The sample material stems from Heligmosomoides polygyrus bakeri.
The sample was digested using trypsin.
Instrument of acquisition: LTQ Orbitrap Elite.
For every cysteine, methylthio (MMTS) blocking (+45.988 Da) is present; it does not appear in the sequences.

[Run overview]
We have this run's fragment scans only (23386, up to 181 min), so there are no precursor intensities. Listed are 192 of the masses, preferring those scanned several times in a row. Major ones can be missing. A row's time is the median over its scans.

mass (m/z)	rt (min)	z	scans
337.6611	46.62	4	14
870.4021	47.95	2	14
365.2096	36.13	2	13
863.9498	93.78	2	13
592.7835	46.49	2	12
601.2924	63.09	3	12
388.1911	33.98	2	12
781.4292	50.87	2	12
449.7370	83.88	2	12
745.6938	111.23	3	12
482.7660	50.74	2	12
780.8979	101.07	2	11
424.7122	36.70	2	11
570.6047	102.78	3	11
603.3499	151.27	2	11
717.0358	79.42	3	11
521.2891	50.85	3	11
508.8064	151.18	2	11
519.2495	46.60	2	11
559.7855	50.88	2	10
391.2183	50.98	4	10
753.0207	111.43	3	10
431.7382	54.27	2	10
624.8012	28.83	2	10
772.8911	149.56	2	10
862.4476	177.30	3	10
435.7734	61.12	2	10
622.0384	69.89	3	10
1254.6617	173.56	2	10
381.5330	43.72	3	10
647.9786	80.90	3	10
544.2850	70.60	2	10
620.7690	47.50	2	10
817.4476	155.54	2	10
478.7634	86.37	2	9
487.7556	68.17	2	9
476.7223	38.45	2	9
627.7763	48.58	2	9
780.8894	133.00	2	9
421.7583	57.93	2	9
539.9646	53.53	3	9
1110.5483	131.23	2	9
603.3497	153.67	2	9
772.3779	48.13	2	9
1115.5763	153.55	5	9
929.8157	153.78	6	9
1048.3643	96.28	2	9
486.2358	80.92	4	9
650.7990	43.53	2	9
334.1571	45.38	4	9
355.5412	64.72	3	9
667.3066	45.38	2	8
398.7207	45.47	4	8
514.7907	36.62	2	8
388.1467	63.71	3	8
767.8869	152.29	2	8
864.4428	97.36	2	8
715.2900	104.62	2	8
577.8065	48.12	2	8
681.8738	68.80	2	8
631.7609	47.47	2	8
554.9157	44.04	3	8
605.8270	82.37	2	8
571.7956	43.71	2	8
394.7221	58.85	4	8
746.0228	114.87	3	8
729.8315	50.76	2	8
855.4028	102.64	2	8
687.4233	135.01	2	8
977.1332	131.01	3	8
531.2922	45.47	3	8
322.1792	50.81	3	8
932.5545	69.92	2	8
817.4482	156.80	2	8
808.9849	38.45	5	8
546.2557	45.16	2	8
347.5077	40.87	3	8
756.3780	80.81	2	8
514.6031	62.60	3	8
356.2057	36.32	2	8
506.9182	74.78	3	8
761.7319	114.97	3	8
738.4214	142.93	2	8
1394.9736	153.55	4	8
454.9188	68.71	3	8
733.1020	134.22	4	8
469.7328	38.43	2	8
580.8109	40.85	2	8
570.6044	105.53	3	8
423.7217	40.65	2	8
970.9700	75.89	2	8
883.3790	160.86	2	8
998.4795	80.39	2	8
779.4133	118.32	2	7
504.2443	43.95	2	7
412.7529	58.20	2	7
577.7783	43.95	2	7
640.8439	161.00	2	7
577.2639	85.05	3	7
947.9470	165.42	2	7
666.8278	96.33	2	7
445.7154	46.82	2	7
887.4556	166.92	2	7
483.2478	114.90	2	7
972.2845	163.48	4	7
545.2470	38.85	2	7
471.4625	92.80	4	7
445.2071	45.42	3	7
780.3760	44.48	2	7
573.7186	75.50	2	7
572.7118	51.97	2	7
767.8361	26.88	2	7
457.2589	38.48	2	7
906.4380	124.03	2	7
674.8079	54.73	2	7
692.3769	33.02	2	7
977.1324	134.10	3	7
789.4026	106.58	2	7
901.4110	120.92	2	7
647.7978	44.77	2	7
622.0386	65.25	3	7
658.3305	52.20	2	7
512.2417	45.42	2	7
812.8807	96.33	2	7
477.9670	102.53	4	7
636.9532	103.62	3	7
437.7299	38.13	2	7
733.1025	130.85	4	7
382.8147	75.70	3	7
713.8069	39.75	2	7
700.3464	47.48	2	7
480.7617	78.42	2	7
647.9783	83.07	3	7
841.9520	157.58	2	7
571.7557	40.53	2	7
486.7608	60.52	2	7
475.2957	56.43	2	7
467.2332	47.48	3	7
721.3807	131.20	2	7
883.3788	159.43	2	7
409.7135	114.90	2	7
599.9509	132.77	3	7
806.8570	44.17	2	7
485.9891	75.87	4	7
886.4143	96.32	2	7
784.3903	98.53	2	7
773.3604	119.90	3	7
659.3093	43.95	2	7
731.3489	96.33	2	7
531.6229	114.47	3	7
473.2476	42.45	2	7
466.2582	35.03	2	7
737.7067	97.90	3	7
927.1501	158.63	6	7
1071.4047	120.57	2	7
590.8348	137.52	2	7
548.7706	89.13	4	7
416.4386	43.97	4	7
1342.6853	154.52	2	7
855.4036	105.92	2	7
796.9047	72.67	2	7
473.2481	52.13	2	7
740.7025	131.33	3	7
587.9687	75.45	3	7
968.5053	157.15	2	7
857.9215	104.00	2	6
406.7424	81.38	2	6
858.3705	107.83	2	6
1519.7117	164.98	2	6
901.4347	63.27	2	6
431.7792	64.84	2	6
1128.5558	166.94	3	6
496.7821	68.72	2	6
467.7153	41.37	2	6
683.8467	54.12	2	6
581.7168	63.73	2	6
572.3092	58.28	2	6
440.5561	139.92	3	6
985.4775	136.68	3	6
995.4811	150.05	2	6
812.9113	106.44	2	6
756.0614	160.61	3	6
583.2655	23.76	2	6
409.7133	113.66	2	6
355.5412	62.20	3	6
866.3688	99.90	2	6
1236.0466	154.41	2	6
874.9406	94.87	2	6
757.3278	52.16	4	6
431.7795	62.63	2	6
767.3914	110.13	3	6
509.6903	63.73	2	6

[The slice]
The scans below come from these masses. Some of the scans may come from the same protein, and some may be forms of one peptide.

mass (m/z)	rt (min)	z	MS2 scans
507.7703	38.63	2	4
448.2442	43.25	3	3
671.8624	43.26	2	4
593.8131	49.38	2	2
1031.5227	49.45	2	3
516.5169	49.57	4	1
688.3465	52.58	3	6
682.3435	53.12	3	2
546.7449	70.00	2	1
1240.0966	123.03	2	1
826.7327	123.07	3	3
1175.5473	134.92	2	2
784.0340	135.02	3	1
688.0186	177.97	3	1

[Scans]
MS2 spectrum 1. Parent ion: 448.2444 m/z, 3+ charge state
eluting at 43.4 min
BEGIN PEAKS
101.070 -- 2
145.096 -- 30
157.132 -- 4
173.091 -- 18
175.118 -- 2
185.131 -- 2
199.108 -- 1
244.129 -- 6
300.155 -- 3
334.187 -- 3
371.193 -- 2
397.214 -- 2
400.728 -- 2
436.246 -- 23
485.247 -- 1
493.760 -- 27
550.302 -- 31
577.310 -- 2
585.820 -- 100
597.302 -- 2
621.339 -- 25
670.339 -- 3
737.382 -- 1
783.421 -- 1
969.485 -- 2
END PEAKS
Candidate sequences:
1. TAALDAINQNRR	99%
Source protein: SCP domain-containing protein (HPBE_LOCUS4593, A0A183FE39)
Fragment assignments: 175.12 is y1, 400.73 is y6++, 436.25 is y7++, 493.76 is y8++, 550.30 is y9++, 585.82 is y10++, 621.34 is y11++, 173.09 is b2, 244.13 is b3, 670.34 is y5-NH3, 783.42 is y6-NH3, 969.49 is y8-NH3, 485.25 is y8-NH3++, 577.31 is y10-NH3++, 145.10 is a2, 300.16 is ALD internal, 371.19 is AALD internal, 101.07 is immonium Q

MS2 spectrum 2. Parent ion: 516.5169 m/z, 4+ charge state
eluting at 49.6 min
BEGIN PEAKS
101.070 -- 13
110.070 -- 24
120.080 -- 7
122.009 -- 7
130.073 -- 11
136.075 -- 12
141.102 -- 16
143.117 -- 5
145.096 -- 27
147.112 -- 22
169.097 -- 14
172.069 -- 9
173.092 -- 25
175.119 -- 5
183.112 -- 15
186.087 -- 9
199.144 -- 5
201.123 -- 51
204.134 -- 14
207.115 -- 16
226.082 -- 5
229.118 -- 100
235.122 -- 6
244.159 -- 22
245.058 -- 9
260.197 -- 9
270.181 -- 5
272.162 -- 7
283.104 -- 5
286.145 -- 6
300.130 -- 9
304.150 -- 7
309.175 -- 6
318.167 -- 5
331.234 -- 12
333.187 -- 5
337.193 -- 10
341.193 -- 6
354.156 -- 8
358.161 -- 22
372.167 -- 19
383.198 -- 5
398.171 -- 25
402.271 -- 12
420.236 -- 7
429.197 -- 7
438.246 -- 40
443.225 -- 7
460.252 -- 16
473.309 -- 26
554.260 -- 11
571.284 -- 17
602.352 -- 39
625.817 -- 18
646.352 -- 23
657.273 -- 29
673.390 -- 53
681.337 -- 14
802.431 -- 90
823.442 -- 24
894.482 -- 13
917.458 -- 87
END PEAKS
Candidate sequences:
1. TAVNGQLQNGANAGTNLPHGK as its M+1 isotope	99%
Source protein: SCP domain-containing protein (HPBE_LOCUS4593, A0A183FE39)
Fragment assignments: 147.11 is y1, 204.13 is y2, 341.19 is y3, 438.25 is y4, 333.19 is y6++, 823.44 is y8, 894.48 is y9, 625.82 is y13++, 173.09 is b2, 272.16 is b3, 443.23 is b5, 571.28 is b6, 420.24 is y4-H2O, 681.34 is y14-NH3++, 554.26 is b6-NH3, 145.10 is a2, 300.13 is NGQ internal, 101.07 is immonium Q, 110.07 is immonium H

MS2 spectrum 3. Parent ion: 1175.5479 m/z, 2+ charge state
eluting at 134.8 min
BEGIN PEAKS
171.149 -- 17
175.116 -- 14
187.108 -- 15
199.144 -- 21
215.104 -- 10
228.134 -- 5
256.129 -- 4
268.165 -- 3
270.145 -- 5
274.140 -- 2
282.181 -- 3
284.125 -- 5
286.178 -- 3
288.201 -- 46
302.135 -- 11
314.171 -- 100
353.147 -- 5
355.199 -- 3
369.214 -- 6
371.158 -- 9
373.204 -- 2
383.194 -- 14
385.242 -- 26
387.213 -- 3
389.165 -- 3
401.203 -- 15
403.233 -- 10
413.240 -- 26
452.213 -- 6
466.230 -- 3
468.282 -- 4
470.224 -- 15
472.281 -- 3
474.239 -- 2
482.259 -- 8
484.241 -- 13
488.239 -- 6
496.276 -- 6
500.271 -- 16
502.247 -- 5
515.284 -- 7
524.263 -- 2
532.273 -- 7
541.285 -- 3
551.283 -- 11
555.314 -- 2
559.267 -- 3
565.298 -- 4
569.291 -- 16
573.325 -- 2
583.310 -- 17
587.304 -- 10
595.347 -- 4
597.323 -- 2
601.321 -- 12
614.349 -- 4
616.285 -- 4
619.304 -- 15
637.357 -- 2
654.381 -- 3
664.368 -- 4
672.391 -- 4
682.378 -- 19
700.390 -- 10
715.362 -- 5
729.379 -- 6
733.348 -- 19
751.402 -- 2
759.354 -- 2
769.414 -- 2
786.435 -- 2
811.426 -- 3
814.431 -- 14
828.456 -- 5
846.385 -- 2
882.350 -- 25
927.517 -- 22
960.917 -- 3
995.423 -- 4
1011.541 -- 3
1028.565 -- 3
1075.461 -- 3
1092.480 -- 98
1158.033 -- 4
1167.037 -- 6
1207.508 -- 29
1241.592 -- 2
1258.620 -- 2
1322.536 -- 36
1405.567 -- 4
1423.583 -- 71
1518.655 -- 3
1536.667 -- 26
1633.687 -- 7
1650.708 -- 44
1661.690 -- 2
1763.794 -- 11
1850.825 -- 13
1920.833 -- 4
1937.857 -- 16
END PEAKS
Candidate sequences:
1. VVDVSSLNLTDDPLCNSEDLR	99%
Source protein: Ground-like domain-containing protein (HPBE_LOCUS9714, A0A183FPX0)
Fragment assignments: 288.20 is y2, 403.23 is y3, 532.27 is y4, 619.30 is y5, 733.35 is y6, 882.35 is y7, 995.42 is y8, 1092.48 is y9, 1207.51 is y10, 1322.54 is y11, 1423.58 is y12, 1536.67 is y13, 1650.71 is y14, 1763.79 is y15, 1850.83 is y16, 1937.86 is y17, 199.14 is b2, 314.17 is b3, 413.24 is b4, 500.27 is b5, 587.30 is b6, 700.39 is b7, 814.43 is b8, 927.52 is b9, 1028.57 is b10, 1258.62 is b12, 1075.46 is y9-NH3, 1405.57 is y12-H2O, 1518.66 is y13-H2O, 1633.69 is y14-NH3, 1920.83 is y17-NH3, 960.92 is y17-NH3++, 482.26 is b5-H2O, 569.29 is b6-H2O, 682.38 is b7-H2O, 1011.54 is b10-NH3, 1241.59 is b12-NH3, 171.15 is a2, 286.18 is a3, 385.24 is a4, 672.39 is a7, 786.44 is a8, 1167.04 is prec-NH3++, 187.11 is VS internal, 215.10 is VD internal, 228.13 is LN internal, 256.13 is VSS-H2O internal, 274.14 is VSS internal, 284.13 is DVS-H2O internal, 302.14 is DVS internal, 389.17 is DVSS internal, 401.20 is VDVS internal

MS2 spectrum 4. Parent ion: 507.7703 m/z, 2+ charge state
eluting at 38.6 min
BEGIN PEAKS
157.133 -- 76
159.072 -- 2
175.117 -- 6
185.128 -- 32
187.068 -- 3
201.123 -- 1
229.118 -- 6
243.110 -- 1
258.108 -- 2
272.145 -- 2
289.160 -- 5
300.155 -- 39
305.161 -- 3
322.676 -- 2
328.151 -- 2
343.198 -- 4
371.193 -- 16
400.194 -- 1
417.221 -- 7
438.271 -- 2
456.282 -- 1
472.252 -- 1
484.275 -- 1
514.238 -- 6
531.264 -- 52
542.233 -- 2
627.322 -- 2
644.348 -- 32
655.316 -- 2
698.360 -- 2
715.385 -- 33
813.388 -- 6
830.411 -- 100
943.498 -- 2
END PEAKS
Candidate sequences:
1. ALDAINQNR	99%
Source protein: SCP domain-containing protein (HPBE_LOCUS4593, A0A183FE39)
Fragment assignments: 175.12 is y1, 289.16 is y2, 417.22 is y3, 531.26 is y4, 644.35 is y5, 322.68 is y5++, 715.39 is y6, 830.41 is y7, 943.50 is y8, 472.25 is y8++, 185.13 is b2, 300.16 is b3, 371.19 is b4, 484.28 is b5, 400.19 is y3-NH3, 514.24 is y4-NH3, 627.32 is y5-NH3, 698.36 is y6-NH3, 813.39 is y7-NH3, 157.13 is a2, 343.20 is a4, 456.28 is a5, 201.12 is LD-CO internal, 229.12 is LD internal, 243.11 is NQ internal

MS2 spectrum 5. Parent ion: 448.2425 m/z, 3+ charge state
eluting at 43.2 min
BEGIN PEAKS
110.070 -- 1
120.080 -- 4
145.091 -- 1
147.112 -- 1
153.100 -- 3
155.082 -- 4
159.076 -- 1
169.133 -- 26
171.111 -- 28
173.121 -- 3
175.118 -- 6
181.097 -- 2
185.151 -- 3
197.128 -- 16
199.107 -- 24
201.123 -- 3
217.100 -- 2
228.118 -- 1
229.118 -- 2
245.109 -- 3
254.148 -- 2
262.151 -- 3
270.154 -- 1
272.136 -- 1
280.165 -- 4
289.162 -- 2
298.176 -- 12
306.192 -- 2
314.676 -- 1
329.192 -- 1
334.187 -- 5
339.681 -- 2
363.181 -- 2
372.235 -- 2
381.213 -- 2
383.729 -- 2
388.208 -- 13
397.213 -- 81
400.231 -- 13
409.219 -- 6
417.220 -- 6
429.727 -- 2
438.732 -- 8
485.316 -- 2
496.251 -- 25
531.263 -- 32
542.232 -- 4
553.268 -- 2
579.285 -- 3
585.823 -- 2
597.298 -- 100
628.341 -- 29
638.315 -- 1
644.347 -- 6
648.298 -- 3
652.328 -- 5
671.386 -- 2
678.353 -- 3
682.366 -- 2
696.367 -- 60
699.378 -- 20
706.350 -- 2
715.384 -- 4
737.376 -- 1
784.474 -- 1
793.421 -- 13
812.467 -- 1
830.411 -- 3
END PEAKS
Against scan 4, the neutral mass is about 328.18 Da heavier. Shared peaks include that scan's y1, y2, y3, y4, y5, y6 and y7. Moved by the same mass: that scan's b3 to 628.34 (b6 here), b4 to 699.38 (b7 here), b5 to 812.47 (b8 here).
Candidate sequences:
1. RTAALDAINQNR	99%
Source protein: SCP domain-containing protein (HPBE_LOCUS4593, A0A183FE39)
Fragment assignments: 175.12 is y1, 289.16 is y2, 417.22 is y3, 531.26 is y4, 644.35 is y5, 715.38 is y6, 830.41 is y7, 329.19 is b3, 400.23 is b4, 628.34 is b6, 314.68 is b6++, 699.38 is b7, 812.47 is b8, 272.14 is y2-NH3, 372.24 is a4, 671.39 is a7

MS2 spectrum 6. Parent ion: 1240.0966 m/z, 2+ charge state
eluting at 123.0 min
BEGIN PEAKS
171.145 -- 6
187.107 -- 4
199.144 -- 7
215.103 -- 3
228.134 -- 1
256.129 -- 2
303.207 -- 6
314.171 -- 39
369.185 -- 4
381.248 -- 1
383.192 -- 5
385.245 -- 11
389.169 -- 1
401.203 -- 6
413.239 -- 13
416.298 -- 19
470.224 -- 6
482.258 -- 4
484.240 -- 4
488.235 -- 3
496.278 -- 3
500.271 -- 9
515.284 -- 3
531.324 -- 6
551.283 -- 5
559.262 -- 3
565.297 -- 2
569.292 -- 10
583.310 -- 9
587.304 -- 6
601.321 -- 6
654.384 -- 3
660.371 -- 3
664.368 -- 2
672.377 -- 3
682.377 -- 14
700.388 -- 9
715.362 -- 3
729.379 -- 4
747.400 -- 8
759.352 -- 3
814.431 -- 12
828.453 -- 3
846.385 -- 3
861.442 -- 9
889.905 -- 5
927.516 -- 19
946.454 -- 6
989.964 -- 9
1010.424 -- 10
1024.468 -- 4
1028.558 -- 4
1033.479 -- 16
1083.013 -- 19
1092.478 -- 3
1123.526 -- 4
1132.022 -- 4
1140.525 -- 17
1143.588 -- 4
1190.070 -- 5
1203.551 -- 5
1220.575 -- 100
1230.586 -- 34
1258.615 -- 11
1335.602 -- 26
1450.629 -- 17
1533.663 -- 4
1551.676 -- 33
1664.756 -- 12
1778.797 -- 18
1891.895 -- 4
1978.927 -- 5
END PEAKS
Candidate sequences:
1. VVDVSSLNLTDDPLCNSEDLRK as its M+1 isotope	99%
Source protein: Ground-like domain-containing protein (HPBE_LOCUS9714, A0A183FPX0)
Fragment assignments: 416.30 is y3, 531.32 is y4, 660.37 is y5, 747.40 is y6, 861.44 is y7, 1123.53 is y9, 1220.58 is y10, 1335.60 is y11, 1450.63 is y12, 1551.68 is y13, 1664.76 is y14, 1778.80 is y15, 889.91 is y15++, 1891.90 is y16, 946.45 is y16++, 1978.93 is y17, 989.96 is y17++, 1033.48 is y18++, 1083.01 is y19++, 1140.53 is y20++, 1190.07 is y21++, 199.14 is b2, 314.17 is b3, 413.24 is b4, 500.27 is b5, 587.30 is b6, 700.39 is b7, 814.43 is b8, 927.52 is b9, 1028.56 is b10, 1143.59 is b11, 1258.62 is b12, 1203.55 is y10-NH3, 1533.66 is y13-H2O, 1024.47 is y18-H2O++, 1132.02 is y20-NH3++, 482.26 is b5-H2O, 569.29 is b6-H2O, 682.38 is b7-H2O, 385.25 is a4, 1230.59 is prec-H2O++, 187.11 is VS internal, 215.10 is VD internal, 228.13 is LN internal, 389.17 is DVSS internal, 401.20 is VDVS internal

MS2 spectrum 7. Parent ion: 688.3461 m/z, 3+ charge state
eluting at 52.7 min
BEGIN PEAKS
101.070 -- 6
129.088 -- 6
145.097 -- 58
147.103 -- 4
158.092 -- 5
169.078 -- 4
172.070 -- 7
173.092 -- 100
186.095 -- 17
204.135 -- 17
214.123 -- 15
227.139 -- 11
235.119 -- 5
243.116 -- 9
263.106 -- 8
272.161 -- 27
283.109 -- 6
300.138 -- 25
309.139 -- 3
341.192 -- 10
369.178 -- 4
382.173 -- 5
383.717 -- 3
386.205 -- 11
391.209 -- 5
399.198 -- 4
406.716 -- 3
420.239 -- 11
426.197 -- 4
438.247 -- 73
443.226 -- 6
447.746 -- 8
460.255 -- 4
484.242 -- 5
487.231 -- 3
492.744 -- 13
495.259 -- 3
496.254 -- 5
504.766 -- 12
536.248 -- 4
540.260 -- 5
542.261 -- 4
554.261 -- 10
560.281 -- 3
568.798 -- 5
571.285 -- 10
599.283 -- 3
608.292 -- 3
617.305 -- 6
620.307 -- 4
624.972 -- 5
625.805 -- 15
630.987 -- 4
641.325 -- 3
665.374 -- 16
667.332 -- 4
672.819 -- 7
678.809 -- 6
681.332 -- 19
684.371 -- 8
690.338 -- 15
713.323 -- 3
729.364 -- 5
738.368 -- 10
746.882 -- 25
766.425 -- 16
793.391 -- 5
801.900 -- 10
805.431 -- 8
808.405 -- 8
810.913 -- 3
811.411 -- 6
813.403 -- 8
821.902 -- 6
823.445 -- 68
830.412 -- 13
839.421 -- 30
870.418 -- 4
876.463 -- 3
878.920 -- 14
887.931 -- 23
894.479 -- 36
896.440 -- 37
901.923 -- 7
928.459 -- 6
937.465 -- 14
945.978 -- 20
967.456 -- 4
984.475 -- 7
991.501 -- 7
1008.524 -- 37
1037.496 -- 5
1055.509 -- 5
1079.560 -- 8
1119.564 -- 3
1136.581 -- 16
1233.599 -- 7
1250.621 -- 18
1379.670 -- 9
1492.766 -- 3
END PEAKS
Candidate sequences:
1. TAVNGQLQ(deam)NGANAGTNLPHGK	98%
Source protein: SCP domain-containing protein (HPBE_LOCUS4593, A0A183FE39)
Fragment assignments: 204.14 is y2, 341.19 is y3, 438.25 is y4, 665.37 is y6, 766.43 is y7, 383.72 is y7++, 823.45 is y8, 894.48 is y9, 447.75 is y9++, 1008.52 is y10, 504.77 is y10++, 1079.56 is y11, 1136.58 is y12, 568.80 is y12++, 1250.62 is y13, 1379.67 is y14, 690.34 is y14++, 1492.77 is y15, 746.88 is y15++, 810.91 is y16++, 839.42 is y17++, 896.44 is y18++, 945.98 is y19++, 630.99 is y19+++, 173.09 is b2, 272.16 is b3, 386.21 is b4, 443.23 is b5, 571.29 is b6, 684.37 is b7, 813.40 is b8, 984.48 is b10, 1055.51 is b11, 420.24 is y4-H2O, 805.43 is y8-H2O, 876.46 is y9-H2O, 991.50 is y10-NH3, 496.25 is y10-NH3++, 1119.56 is y12-NH3, 560.28 is y12-NH3++, 1233.60 is y13-NH3, 617.31 is y13-NH3++, 681.33 is y14-H2O++, 738.37 is y15-NH3++, 801.90 is y16-H2O++, 830.41 is y17-H2O++, 887.93 is y18-NH3++, 937.47 is y19-NH3++, 369.18 is b4-NH3, 426.20 is b5-NH3, 554.26 is b6-NH3, 967.46 is b10-NH3, 1037.50 is b11-H2O, 145.10 is a2, 235.12 is PH internal, 399.20 is VNGQ internal, 101.07 is immonium Q, 811.41 is y16++ M+1

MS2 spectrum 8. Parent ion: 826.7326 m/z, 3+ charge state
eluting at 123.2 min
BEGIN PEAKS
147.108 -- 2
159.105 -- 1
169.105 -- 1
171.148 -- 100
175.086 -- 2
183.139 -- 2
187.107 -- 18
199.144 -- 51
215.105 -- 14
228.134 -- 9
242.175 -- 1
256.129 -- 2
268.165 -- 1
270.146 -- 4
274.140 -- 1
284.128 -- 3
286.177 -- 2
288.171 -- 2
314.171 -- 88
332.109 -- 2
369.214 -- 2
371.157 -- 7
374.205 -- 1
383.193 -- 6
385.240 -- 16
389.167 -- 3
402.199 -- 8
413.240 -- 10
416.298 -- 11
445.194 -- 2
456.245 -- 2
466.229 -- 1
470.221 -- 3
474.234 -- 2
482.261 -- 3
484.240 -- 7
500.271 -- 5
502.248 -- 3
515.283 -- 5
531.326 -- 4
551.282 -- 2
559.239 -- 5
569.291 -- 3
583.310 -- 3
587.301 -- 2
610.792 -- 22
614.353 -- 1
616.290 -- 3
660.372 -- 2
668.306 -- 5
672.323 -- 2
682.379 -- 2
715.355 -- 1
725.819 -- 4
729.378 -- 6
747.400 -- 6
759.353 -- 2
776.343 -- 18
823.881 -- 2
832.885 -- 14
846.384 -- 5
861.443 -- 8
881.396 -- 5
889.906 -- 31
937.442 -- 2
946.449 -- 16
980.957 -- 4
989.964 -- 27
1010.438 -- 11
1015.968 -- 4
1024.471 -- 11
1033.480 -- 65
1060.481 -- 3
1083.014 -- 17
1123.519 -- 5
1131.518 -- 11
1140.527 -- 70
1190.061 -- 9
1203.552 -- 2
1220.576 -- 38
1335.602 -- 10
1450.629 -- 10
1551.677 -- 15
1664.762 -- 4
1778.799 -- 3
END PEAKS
Against scan 3, this peptide measures about 128.09 Da heavier. Recurring here: scan 3's b2, b3, b4, b5 and b6. Shifted by that mass: that scan's y2 to 416.30 (y3 here), y3 to 531.33 (y4 here), y4 to 660.37 (y5 here), y5 to 747.40 (y6 here), y6 to 861.44 (y7 here).
Candidate sequences:
1. VVDVSSLNLTDDPLCNSEDLRK	99%
Source protein: Ground-like domain-containing protein (HPBE_LOCUS9714, A0A183FPX0)
Fragment assignments: 416.30 is y3, 531.33 is y4, 660.37 is y5, 747.40 is y6, 374.21 is y6++, 861.44 is y7, 1010.44 is y8, 1123.52 is y9, 1220.58 is y10, 610.79 is y10++, 1335.60 is y11, 668.31 is y11++, 1450.63 is y12, 725.82 is y12++, 1551.68 is y13, 776.34 is y13++, 1664.76 is y14, 832.89 is y14++, 1778.80 is y15, 889.91 is y15++, 946.45 is y16++, 989.96 is y17++, 1033.48 is y18++, 1083.01 is y19++, 1140.53 is y20++, 1190.06 is y21++, 199.14 is b2, 314.17 is b3, 413.24 is b4, 500.27 is b5, 587.30 is b6, 1203.55 is y10-NH3, 823.88 is y14-H2O++, 881.40 is y15-NH3++, 937.44 is y16-H2O++, 980.96 is y17-H2O++, 1024.47 is y18-H2O++, 1131.52 is y20-H2O++, 482.26 is b5-H2O, 569.29 is b6-H2O, 682.38 is b7-H2O, 171.15 is a2, 286.18 is a3, 187.11 is VS internal, 215.11 is VD internal, 228.13 is LN internal, 256.13 is VSS-H2O internal, 274.14 is VSS internal, 332.11 is TDD internal, 389.17 is DVSS internal, 402.20 is SSLN internal, 445.19 is LTDD internal

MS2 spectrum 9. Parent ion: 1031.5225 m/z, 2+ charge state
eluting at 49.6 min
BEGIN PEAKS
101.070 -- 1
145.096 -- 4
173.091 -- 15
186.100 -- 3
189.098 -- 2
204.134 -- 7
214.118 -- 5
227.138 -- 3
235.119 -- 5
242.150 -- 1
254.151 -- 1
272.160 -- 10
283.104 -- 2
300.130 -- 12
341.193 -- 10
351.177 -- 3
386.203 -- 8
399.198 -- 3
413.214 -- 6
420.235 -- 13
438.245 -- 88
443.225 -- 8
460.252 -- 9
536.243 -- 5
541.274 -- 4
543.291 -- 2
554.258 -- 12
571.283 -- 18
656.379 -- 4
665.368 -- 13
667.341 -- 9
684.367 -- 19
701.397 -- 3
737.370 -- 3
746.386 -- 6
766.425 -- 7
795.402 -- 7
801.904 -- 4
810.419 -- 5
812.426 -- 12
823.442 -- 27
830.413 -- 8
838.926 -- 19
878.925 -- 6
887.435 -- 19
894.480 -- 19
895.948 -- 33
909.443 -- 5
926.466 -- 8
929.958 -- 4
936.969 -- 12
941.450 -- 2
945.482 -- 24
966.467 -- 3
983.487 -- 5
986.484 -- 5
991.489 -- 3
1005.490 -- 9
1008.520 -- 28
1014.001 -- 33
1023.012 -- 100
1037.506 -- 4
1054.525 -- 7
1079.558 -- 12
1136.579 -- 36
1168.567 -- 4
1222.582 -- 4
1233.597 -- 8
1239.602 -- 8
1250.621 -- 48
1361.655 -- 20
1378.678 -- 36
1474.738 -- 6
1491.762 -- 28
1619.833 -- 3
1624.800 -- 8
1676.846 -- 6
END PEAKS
Compared with scan 7, the neutral mass is about 0.99 Da lighter. Shared peaks include scan 7's y6, y7, y8, y9, y10, y11, y12 and y13. Shifted by that mass: that scan's b8 to 812.43, b10 to 983.49, b11 to 1054.53, y14 to 1378.68, y15 to 1491.76.
Candidate sequences:
1. TAVNGQLQNGANAGTNLPHGK	99%
Source protein: SCP domain-containing protein (HPBE_LOCUS4593, A0A183FE39)
Fragment assignments: 204.13 is y2, 341.19 is y3, 438.25 is y4, 665.37 is y6, 766.43 is y7, 823.44 is y8, 894.48 is y9, 1008.52 is y10, 1079.56 is y11, 1136.58 is y12, 1250.62 is y13, 1378.68 is y14, 1491.76 is y15, 746.39 is y15++, 1619.83 is y16, 810.42 is y16++, 1676.85 is y17, 838.93 is y17++, 895.95 is y18++, 945.48 is y19++, 173.09 is b2, 272.16 is b3, 386.20 is b4, 443.23 is b5, 571.28 is b6, 684.37 is b7, 812.43 is b8, 926.47 is b9, 983.49 is b10, 1054.53 is b11, 1168.57 is b12, 1239.60 is b13, 1624.80 is b17, 929.96 is b19++, 420.24 is y4-H2O, 991.49 is y10-NH3, 1233.60 is y13-NH3, 1361.66 is y14-NH3, 1474.74 is y15-NH3, 801.90 is y16-NH3++, 830.41 is y17-NH3++, 887.44 is y18-NH3++, 936.97 is y19-NH3++, 254.15 is b3-H2O, 554.26 is b6-NH3, 667.34 is b7-NH3, 795.40 is b8-NH3, 909.44 is b9-NH3, 966.47 is b10-NH3, 1037.51 is b11-NH3, 1222.58 is b13-NH3, 145.10 is a2, 543.29 is a6, 1023.01 is prec-NH3++, 214.12 is VN internal, 235.12 is PH internal, 242.15 is QL internal, 300.13 is NGQ internal, 399.20 is VNGQ internal, 413.21 is NGQL internal, 101.07 is immonium Q

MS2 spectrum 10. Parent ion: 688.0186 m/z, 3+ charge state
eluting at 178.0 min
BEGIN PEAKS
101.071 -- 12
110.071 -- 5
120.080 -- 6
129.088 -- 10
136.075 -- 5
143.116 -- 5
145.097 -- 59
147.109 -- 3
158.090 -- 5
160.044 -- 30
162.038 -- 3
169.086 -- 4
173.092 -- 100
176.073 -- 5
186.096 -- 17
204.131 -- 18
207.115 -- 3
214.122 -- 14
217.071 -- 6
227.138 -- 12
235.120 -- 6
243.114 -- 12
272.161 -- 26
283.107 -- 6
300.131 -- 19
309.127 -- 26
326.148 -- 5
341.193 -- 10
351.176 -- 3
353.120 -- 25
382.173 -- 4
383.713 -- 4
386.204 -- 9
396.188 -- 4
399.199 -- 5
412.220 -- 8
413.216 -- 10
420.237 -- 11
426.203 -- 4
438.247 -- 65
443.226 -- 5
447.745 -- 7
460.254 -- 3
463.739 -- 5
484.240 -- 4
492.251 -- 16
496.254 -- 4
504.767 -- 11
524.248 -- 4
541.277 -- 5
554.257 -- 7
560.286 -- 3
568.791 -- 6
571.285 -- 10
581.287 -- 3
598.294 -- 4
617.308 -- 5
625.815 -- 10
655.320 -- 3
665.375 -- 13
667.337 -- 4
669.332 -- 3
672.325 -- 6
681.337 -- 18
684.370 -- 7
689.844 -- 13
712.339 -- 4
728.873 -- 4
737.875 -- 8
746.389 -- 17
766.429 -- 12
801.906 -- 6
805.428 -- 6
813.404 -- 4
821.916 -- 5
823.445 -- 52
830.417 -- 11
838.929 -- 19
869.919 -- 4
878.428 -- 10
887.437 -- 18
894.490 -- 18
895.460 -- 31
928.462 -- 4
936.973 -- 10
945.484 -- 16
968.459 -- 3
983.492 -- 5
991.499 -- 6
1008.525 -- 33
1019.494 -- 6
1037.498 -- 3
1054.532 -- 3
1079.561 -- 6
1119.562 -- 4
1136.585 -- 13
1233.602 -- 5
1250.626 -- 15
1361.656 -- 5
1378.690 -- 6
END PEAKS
Same neutral mass as scan 9, in a different charge state, but 128 min later. The peaks in common include scan 9's y10, y11, y12, y13, y14, y15++, y17++ and y19++.
Candidate sequences:
1. TAVNGQLQNGANAGTNLPHGK	99%
Source protein: SCP domain-containing protein (HPBE_LOCUS4593, A0A183FE39)
Fragment assignments: 341.19 is y3, 438.25 is y4, 665.38 is y6, 766.43 is y7, 383.71 is y7++, 823.45 is y8, 894.49 is y9, 447.75 is y9++, 1008.53 is y10, 504.77 is y10++, 1079.56 is y11, 1136.59 is y12, 568.79 is y12++, 1250.63 is y13, 625.82 is y13++, 1378.69 is y14, 689.84 is y14++, 746.39 is y15++, 838.93 is y17++, 945.48 is y19++, 173.09 is b2, 272.16 is b3, 386.20 is b4, 443.23 is b5, 571.29 is b6, 684.37 is b7, 983.49 is b10, 1054.53 is b11, 420.24 is y4-H2O, 805.43 is y8-H2O, 991.50 is y10-NH3, 496.25 is y10-NH3++, 1119.56 is y12-NH3, 560.29 is y12-NH3++, 1233.60 is y13-NH3, 617.31 is y13-NH3++, 1361.66 is y14-NH3, 681.34 is y14-NH3++, 737.88 is y15-NH3++, 801.91 is y16-NH3++, 830.42 is y17-NH3++, 887.44 is y18-NH3++, 936.97 is y19-NH3++, 426.20 is b5-NH3, 554.26 is b6-NH3, 667.34 is b7-NH3, 1037.50 is b11-NH3, 145.10 is a2, 235.12 is PH internal, 300.13 is NGQ internal, 399.20 is VNGQ internal, 413.22 is NGQL internal, 101.07 is immonium Q, 110.07 is immonium H

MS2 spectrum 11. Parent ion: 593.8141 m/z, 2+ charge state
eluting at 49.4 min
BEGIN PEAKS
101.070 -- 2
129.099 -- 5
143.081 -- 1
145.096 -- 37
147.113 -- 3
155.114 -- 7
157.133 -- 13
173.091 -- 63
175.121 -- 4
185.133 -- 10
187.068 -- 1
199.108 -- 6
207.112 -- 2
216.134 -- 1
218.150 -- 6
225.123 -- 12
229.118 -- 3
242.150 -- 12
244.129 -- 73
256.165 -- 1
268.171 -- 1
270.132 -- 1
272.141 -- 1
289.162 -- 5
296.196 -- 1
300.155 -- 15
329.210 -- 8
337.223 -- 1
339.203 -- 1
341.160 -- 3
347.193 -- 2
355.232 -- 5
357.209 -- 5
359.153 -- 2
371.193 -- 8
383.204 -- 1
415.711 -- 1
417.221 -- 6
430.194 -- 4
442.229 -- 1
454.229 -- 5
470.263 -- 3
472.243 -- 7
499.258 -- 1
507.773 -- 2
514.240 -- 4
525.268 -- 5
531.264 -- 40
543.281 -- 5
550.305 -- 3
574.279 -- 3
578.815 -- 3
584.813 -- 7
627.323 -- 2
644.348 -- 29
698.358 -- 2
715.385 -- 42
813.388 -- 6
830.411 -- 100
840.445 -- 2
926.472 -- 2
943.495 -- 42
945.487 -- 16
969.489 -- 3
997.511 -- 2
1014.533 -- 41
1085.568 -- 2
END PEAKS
Relative to scan 5, the neutral mass is about 156.09 Da lighter. The peaks in common include that scan's y1, y2, y3, y4, y5, y6 and y7. Shifted by that mass: scan 5's b6 to 472.24 (b5 here), b7 to 543.28 (b6 here).
Candidate sequences:
1. TAALDAINQNR	99%
Source protein: SCP domain-containing protein (HPBE_LOCUS4593, A0A183FE39)
Fragment assignments: 175.12 is y1, 289.16 is y2, 417.22 is y3, 531.26 is y4, 644.35 is y5, 715.39 is y6, 830.41 is y7, 415.71 is y7++, 943.50 is y8, 1014.53 is y9, 507.77 is y9++, 1085.57 is y10, 173.09 is b2, 244.13 is b3, 357.21 is b4, 472.24 is b5, 543.28 is b6, 514.24 is y4-NH3, 627.32 is y5-NH3, 698.36 is y6-NH3, 813.39 is y7-NH3, 926.47 is y8-NH3, 997.51 is y9-NH3, 499.26 is y9-NH3++, 339.20 is b4-H2O, 454.23 is b5-H2O, 525.27 is b6-H2O, 145.10 is a2, 216.13 is a3, 584.81 is prec-H2O++, 143.08 is AA internal, 229.12 is LD internal, 256.17 is AAL internal, 300.16 is ALD internal, 371.19 is AALD internal, 101.07 is immonium Q

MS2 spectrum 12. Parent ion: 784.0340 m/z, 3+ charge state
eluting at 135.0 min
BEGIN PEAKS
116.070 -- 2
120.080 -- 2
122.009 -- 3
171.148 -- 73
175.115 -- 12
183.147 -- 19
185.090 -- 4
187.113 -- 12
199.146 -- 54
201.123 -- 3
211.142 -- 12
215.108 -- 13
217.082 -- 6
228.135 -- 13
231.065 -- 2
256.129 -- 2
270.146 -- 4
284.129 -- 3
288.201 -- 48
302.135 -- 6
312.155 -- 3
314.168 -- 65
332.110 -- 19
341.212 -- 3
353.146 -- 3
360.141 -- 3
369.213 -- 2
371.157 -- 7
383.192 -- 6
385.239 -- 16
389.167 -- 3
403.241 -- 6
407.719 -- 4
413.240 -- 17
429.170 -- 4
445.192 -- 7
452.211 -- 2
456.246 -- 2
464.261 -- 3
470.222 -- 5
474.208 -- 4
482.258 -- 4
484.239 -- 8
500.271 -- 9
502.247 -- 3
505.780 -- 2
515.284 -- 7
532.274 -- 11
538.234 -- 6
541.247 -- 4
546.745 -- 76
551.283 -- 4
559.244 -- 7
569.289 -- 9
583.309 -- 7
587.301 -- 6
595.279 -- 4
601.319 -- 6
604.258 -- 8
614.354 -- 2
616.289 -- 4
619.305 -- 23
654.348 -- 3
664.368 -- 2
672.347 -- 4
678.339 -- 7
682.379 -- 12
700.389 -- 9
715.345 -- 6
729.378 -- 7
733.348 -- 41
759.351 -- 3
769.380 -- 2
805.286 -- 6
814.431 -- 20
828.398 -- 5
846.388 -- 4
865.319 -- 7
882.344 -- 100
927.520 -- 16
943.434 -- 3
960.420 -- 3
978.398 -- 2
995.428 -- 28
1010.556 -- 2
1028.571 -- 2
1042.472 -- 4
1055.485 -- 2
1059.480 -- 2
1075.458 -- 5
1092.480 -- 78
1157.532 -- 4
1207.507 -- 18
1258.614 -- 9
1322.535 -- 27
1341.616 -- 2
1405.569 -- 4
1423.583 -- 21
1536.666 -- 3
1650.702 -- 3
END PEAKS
Same neutral mass as scan 3, at another charge and at about the same time. The peaks in common include that scan's y7, y8, y9, y10, y11, y12, y13 and y14.
Candidate sequences:
1. VVDVSSLNLTDDPLCNSEDLR	99%
Source protein: Ground-like domain-containing protein (HPBE_LOCUS9714, A0A183FPX0)
Fragment assignments: 288.20 is y2, 532.27 is y4, 619.31 is y5, 733.35 is y6, 882.34 is y7, 995.43 is y8, 1092.48 is y9, 546.75 is y9++, 1207.51 is y10, 604.26 is y10++, 1322.54 is y11, 1423.58 is y12, 1536.67 is y13, 1650.70 is y14, 199.15 is b2, 314.17 is b3, 413.24 is b4, 500.27 is b5, 587.30 is b6, 700.39 is b7, 814.43 is b8, 927.52 is b9, 1028.57 is b10, 1258.61 is b12, 865.32 is y7-NH3, 978.40 is y8-NH3, 1075.46 is y9-NH3, 538.23 is y9-NH3++, 1405.57 is y12-H2O, 960.42 is y17-H2O++, 482.26 is b5-H2O, 569.29 is b6-H2O, 682.38 is b7-H2O, 1010.56 is b10-H2O, 171.15 is a2, 201.12 is SL internal, 211.14 is PL internal, 217.08 is TD internal, 228.14 is LN internal, 302.14 is DVS internal, 332.11 is TDD internal, 360.14 is PLC internal, 389.17 is DVSS internal, 445.19 is LTDD internal

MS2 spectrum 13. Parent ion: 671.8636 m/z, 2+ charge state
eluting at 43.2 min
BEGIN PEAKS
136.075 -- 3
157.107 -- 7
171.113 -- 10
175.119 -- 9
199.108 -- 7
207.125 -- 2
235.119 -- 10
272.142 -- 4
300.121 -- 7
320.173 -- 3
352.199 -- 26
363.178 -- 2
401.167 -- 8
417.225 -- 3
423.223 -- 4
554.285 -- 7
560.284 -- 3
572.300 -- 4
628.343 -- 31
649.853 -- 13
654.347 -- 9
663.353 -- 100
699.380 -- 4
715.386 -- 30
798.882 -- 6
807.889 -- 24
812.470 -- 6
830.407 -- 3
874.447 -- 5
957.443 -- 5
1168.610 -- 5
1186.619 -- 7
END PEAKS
Same neutral mass as scan 5, at another charge and at about the same time. The peaks in common include scan 5's b6, b7, b8, y1, y3, y6 and y7.
Candidate sequences:
1. RTAALDAINQNR	99%
Source protein: SCP domain-containing protein (HPBE_LOCUS4593, A0A183FE39)
Fragment assignments: 175.12 is y1, 417.23 is y3, 715.39 is y6, 830.41 is y7, 1186.62 is y11, 628.34 is b6, 699.38 is b7, 812.47 is b8, 1168.61 is b11, 663.35 is prec-NH3++

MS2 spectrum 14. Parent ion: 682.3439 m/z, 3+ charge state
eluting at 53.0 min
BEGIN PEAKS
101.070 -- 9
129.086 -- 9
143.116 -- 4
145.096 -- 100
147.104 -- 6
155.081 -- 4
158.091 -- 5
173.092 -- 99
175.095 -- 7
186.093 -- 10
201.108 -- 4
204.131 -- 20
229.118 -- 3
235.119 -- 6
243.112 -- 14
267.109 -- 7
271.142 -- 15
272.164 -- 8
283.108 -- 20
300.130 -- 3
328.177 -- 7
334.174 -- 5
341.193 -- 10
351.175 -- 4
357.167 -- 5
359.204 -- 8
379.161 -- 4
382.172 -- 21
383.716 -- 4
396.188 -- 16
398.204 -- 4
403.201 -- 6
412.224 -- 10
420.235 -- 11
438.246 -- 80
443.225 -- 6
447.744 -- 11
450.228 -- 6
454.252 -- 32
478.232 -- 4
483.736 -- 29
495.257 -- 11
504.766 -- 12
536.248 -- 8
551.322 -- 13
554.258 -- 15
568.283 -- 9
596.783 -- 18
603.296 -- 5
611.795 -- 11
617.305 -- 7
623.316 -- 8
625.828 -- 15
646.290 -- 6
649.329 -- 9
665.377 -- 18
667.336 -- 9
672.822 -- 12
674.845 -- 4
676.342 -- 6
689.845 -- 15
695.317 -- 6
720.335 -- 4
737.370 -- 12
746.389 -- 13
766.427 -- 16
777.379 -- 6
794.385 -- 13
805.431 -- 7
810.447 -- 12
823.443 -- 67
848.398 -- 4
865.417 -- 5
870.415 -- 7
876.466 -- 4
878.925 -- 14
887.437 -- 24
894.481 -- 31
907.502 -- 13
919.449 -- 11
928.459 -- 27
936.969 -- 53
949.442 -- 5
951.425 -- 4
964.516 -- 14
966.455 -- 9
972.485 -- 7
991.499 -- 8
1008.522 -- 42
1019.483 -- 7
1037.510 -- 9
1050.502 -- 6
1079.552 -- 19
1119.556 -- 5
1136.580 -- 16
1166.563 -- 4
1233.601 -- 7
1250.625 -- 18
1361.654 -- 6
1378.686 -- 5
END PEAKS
Against scan 9, the neutral mass is about 17.02 Da lighter. The peaks in common include that scan's y8, y9, y10, y11, y12, y13, y14 and y15++. Moved by the same mass, divided by the ion's charge: that scan's b6 to 554.26, b7 to 667.34, b10 to 966.46, b11 to 1037.51, y18++ to 887.44.
Candidate sequences:
1. TAVNGQ(-nh3)LQNGANAGTNLPHGK	60%
2. TAVN(-nh3)GQLQNGANAGTNLPHGK	15%
Same sequence; the site is what is uncertain.
Source protein: SCP domain-containing protein (HPBE_LOCUS4593, A0A183FE39), if the peptide is right
Fragment assignments (best match): 204.13 is y2, 341.19 is y3, 438.25 is y4, 665.38 is y6, 766.43 is y7, 383.72 is y7++, 823.44 is y8, 412.22 is y8++, 894.48 is y9, 447.74 is y9++, 1008.52 is y10, 504.77 is y10++, 1079.55 is y11, 1136.58 is y12, 1250.63 is y13, 1378.69 is y14, 689.85 is y14++, 746.39 is y15++, 887.44 is y18++, 936.97 is y19++, 972.49 is y20++, 173.09 is b2, 272.16 is b3, 443.23 is b5, 554.26 is b6, 667.34 is b7, 966.46 is b10, 1037.51 is b11, 420.24 is y4-H2O, 805.43 is y8-H2O, 876.47 is y9-H2O, 991.50 is y10-NH3, 1119.56 is y12-NH3, 1233.60 is y13-NH3, 617.31 is y13-NH3++, 1361.65 is y14-NH3, 878.93 is y18-NH3++, 928.46 is y19-NH3++, 155.08 is b2-H2O, 536.25 is b6-H2O, 649.33 is b7-H2O, 949.44 is b10-NH3, 1019.48 is b11-H2O, 145.10 is a2, 676.34 is prec-H2O+++, 235.12 is PH internal, 271.14 is VNG internal, 300.13 is QNG internal, 382.17 is VNGQ(-nh3) internal, 396.19 is NGQ(-nh3)L internal, 101.07 is immonium Q

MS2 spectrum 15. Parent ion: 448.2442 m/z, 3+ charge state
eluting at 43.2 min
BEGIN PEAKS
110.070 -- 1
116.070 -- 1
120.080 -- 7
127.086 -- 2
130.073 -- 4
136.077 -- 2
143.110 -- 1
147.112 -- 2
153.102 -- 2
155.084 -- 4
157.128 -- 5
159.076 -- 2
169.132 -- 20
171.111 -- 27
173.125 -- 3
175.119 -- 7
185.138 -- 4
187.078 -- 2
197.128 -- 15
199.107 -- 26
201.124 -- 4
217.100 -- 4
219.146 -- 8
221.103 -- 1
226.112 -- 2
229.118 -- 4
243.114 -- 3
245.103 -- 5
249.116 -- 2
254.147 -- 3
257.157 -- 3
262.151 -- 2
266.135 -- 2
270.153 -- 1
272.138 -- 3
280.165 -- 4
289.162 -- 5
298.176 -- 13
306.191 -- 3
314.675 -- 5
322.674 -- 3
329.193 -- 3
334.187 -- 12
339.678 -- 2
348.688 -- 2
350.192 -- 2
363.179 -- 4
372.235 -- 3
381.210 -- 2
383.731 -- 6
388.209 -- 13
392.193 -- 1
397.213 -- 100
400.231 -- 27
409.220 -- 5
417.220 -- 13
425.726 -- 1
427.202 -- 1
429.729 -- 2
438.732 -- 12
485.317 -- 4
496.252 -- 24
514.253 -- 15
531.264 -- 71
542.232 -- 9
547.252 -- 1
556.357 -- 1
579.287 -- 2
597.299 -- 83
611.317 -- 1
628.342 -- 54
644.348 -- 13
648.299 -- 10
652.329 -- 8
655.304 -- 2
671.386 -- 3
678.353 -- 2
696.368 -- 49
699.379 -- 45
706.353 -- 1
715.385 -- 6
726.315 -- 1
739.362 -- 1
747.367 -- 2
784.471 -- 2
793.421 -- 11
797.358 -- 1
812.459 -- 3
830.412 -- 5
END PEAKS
The same neutral mass as scan 13, at another charge and at about the same time. Recurring here: scan 13's b6, b7, b8, y1, y3, y6 and y7.
Candidate sequences:
1. RTAALDAINQNR	99%
Source protein: SCP domain-containing protein (HPBE_LOCUS4593, A0A183FE39)
Fragment assignments: 175.12 is y1, 289.16 is y2, 417.22 is y3, 531.26 is y4, 266.14 is y4++, 644.35 is y5, 322.67 is y5++, 715.39 is y6, 830.41 is y7, 329.19 is b3, 400.23 is b4, 628.34 is b6, 314.68 is b6++, 699.38 is b7, 350.19 is b7++, 812.46 is b8, 272.14 is y2-NH3, 611.32 is b6-NH3, 372.24 is a4, 671.39 is a7, 784.47 is a8

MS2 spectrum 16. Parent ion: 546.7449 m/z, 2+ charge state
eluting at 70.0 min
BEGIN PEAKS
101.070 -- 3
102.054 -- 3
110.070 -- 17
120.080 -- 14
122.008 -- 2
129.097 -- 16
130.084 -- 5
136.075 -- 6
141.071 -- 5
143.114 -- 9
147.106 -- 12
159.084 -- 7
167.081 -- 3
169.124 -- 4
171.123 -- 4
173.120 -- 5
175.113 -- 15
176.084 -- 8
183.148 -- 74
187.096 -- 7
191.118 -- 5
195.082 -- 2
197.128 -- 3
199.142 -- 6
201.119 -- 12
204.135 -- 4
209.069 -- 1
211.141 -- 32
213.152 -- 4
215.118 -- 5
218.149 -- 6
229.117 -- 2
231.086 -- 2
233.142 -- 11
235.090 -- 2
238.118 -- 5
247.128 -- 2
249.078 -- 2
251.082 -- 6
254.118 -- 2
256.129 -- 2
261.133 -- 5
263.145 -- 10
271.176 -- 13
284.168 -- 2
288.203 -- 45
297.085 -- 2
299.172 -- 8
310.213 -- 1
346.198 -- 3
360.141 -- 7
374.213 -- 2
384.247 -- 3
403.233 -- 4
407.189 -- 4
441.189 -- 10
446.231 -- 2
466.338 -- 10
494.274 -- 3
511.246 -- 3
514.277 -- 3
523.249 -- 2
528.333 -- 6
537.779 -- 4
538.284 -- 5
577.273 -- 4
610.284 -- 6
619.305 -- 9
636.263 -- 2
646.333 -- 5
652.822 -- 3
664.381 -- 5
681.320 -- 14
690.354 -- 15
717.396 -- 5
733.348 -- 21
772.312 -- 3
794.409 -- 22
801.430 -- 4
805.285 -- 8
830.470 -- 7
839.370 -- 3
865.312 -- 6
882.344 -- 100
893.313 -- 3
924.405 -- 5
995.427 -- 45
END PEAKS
Compared with scan 12, this peptide measures about 1257.60 Da lighter. Shared peaks include scan 12's y2, y5, y6, y7 and y8.
Candidate sequences:
1. PLCNSEDLR	99%
Source protein: Ground-like domain-containing protein (HPBE_LOCUS9714, A0A183FPX0)
Fragment assignments: 288.20 is y2, 403.23 is y3, 619.31 is y5, 733.35 is y6, 882.34 is y7, 995.43 is y8, 211.14 is b2, 360.14 is b3, 805.29 is b7, 271.18 is y2-NH3, 865.31 is y7-NH3, 183.15 is a2, 229.12 is DL internal, 102.05 is immonium E

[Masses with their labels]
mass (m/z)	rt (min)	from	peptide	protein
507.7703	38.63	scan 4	ALDAINQNR	SCP domain-containing protein (A0A183FE39)
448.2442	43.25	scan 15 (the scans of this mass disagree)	RTAALDAINQNR	SCP domain-containing protein (A0A183FE39)
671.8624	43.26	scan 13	RTAALDAINQNR	SCP domain-containing protein (A0A183FE39)
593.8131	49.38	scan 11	TAALDAINQNR	SCP domain-containing protein (A0A183FE39)
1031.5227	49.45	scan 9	TAVNGQLQNGANAGTNLPHGK	SCP domain-containing protein (A0A183FE39)
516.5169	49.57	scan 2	TAVNGQLQNGANAGTNLPHGK as its M+1 isotope	SCP domain-containing protein (A0A183FE39)
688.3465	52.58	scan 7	TAVNGQLQ(deam)NGANAGTNLPHGK	SCP domain-containing protein (A0A183FE39)
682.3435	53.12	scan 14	TAVNGQ(-nh3)LQNGANAGTNLPHGK (uncertain)	SCP domain-containing protein (A0A183FE39), if the peptide is right
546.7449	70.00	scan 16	PLCNSEDLR	Ground-like domain-containing protein (A0A183FPX0)
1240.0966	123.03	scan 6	VVDVSSLNLTDDPLCNSEDLRK as its M+1 isotope	Ground-like domain-containing protein (A0A183FPX0)
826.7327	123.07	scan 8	VVDVSSLNLTDDPLCNSEDLRK	Ground-like domain-containing protein (A0A183FPX0)
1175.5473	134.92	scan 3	VVDVSSLNLTDDPLCNSEDLR	Ground-like domain-containing protein (A0A183FPX0)
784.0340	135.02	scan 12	VVDVSSLNLTDDPLCNSEDLR	Ground-like domain-containing protein (A0A183FPX0)
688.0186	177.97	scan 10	TAVNGQLQNGANAGTNLPHGK	SCP domain-containing protein (A0A183FE39)

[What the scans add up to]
- Scans 1, 2, 4, 5, 7, 9, 10, 11, 13 and 15: 5 peptides of SCP domain-containing protein (HPBE_LOCUS4593, A0A183FE39). These scans cover residues 20-53 of its 449 residues. Scan 14 may belong here too.
- Scans 3, 6, 8, 12 and 16: 3 peptides of Ground-like domain-containing protein (HPBE_LOCUS9714, A0A183FPX0). These scans cover residues 61-82 of its 178 residues.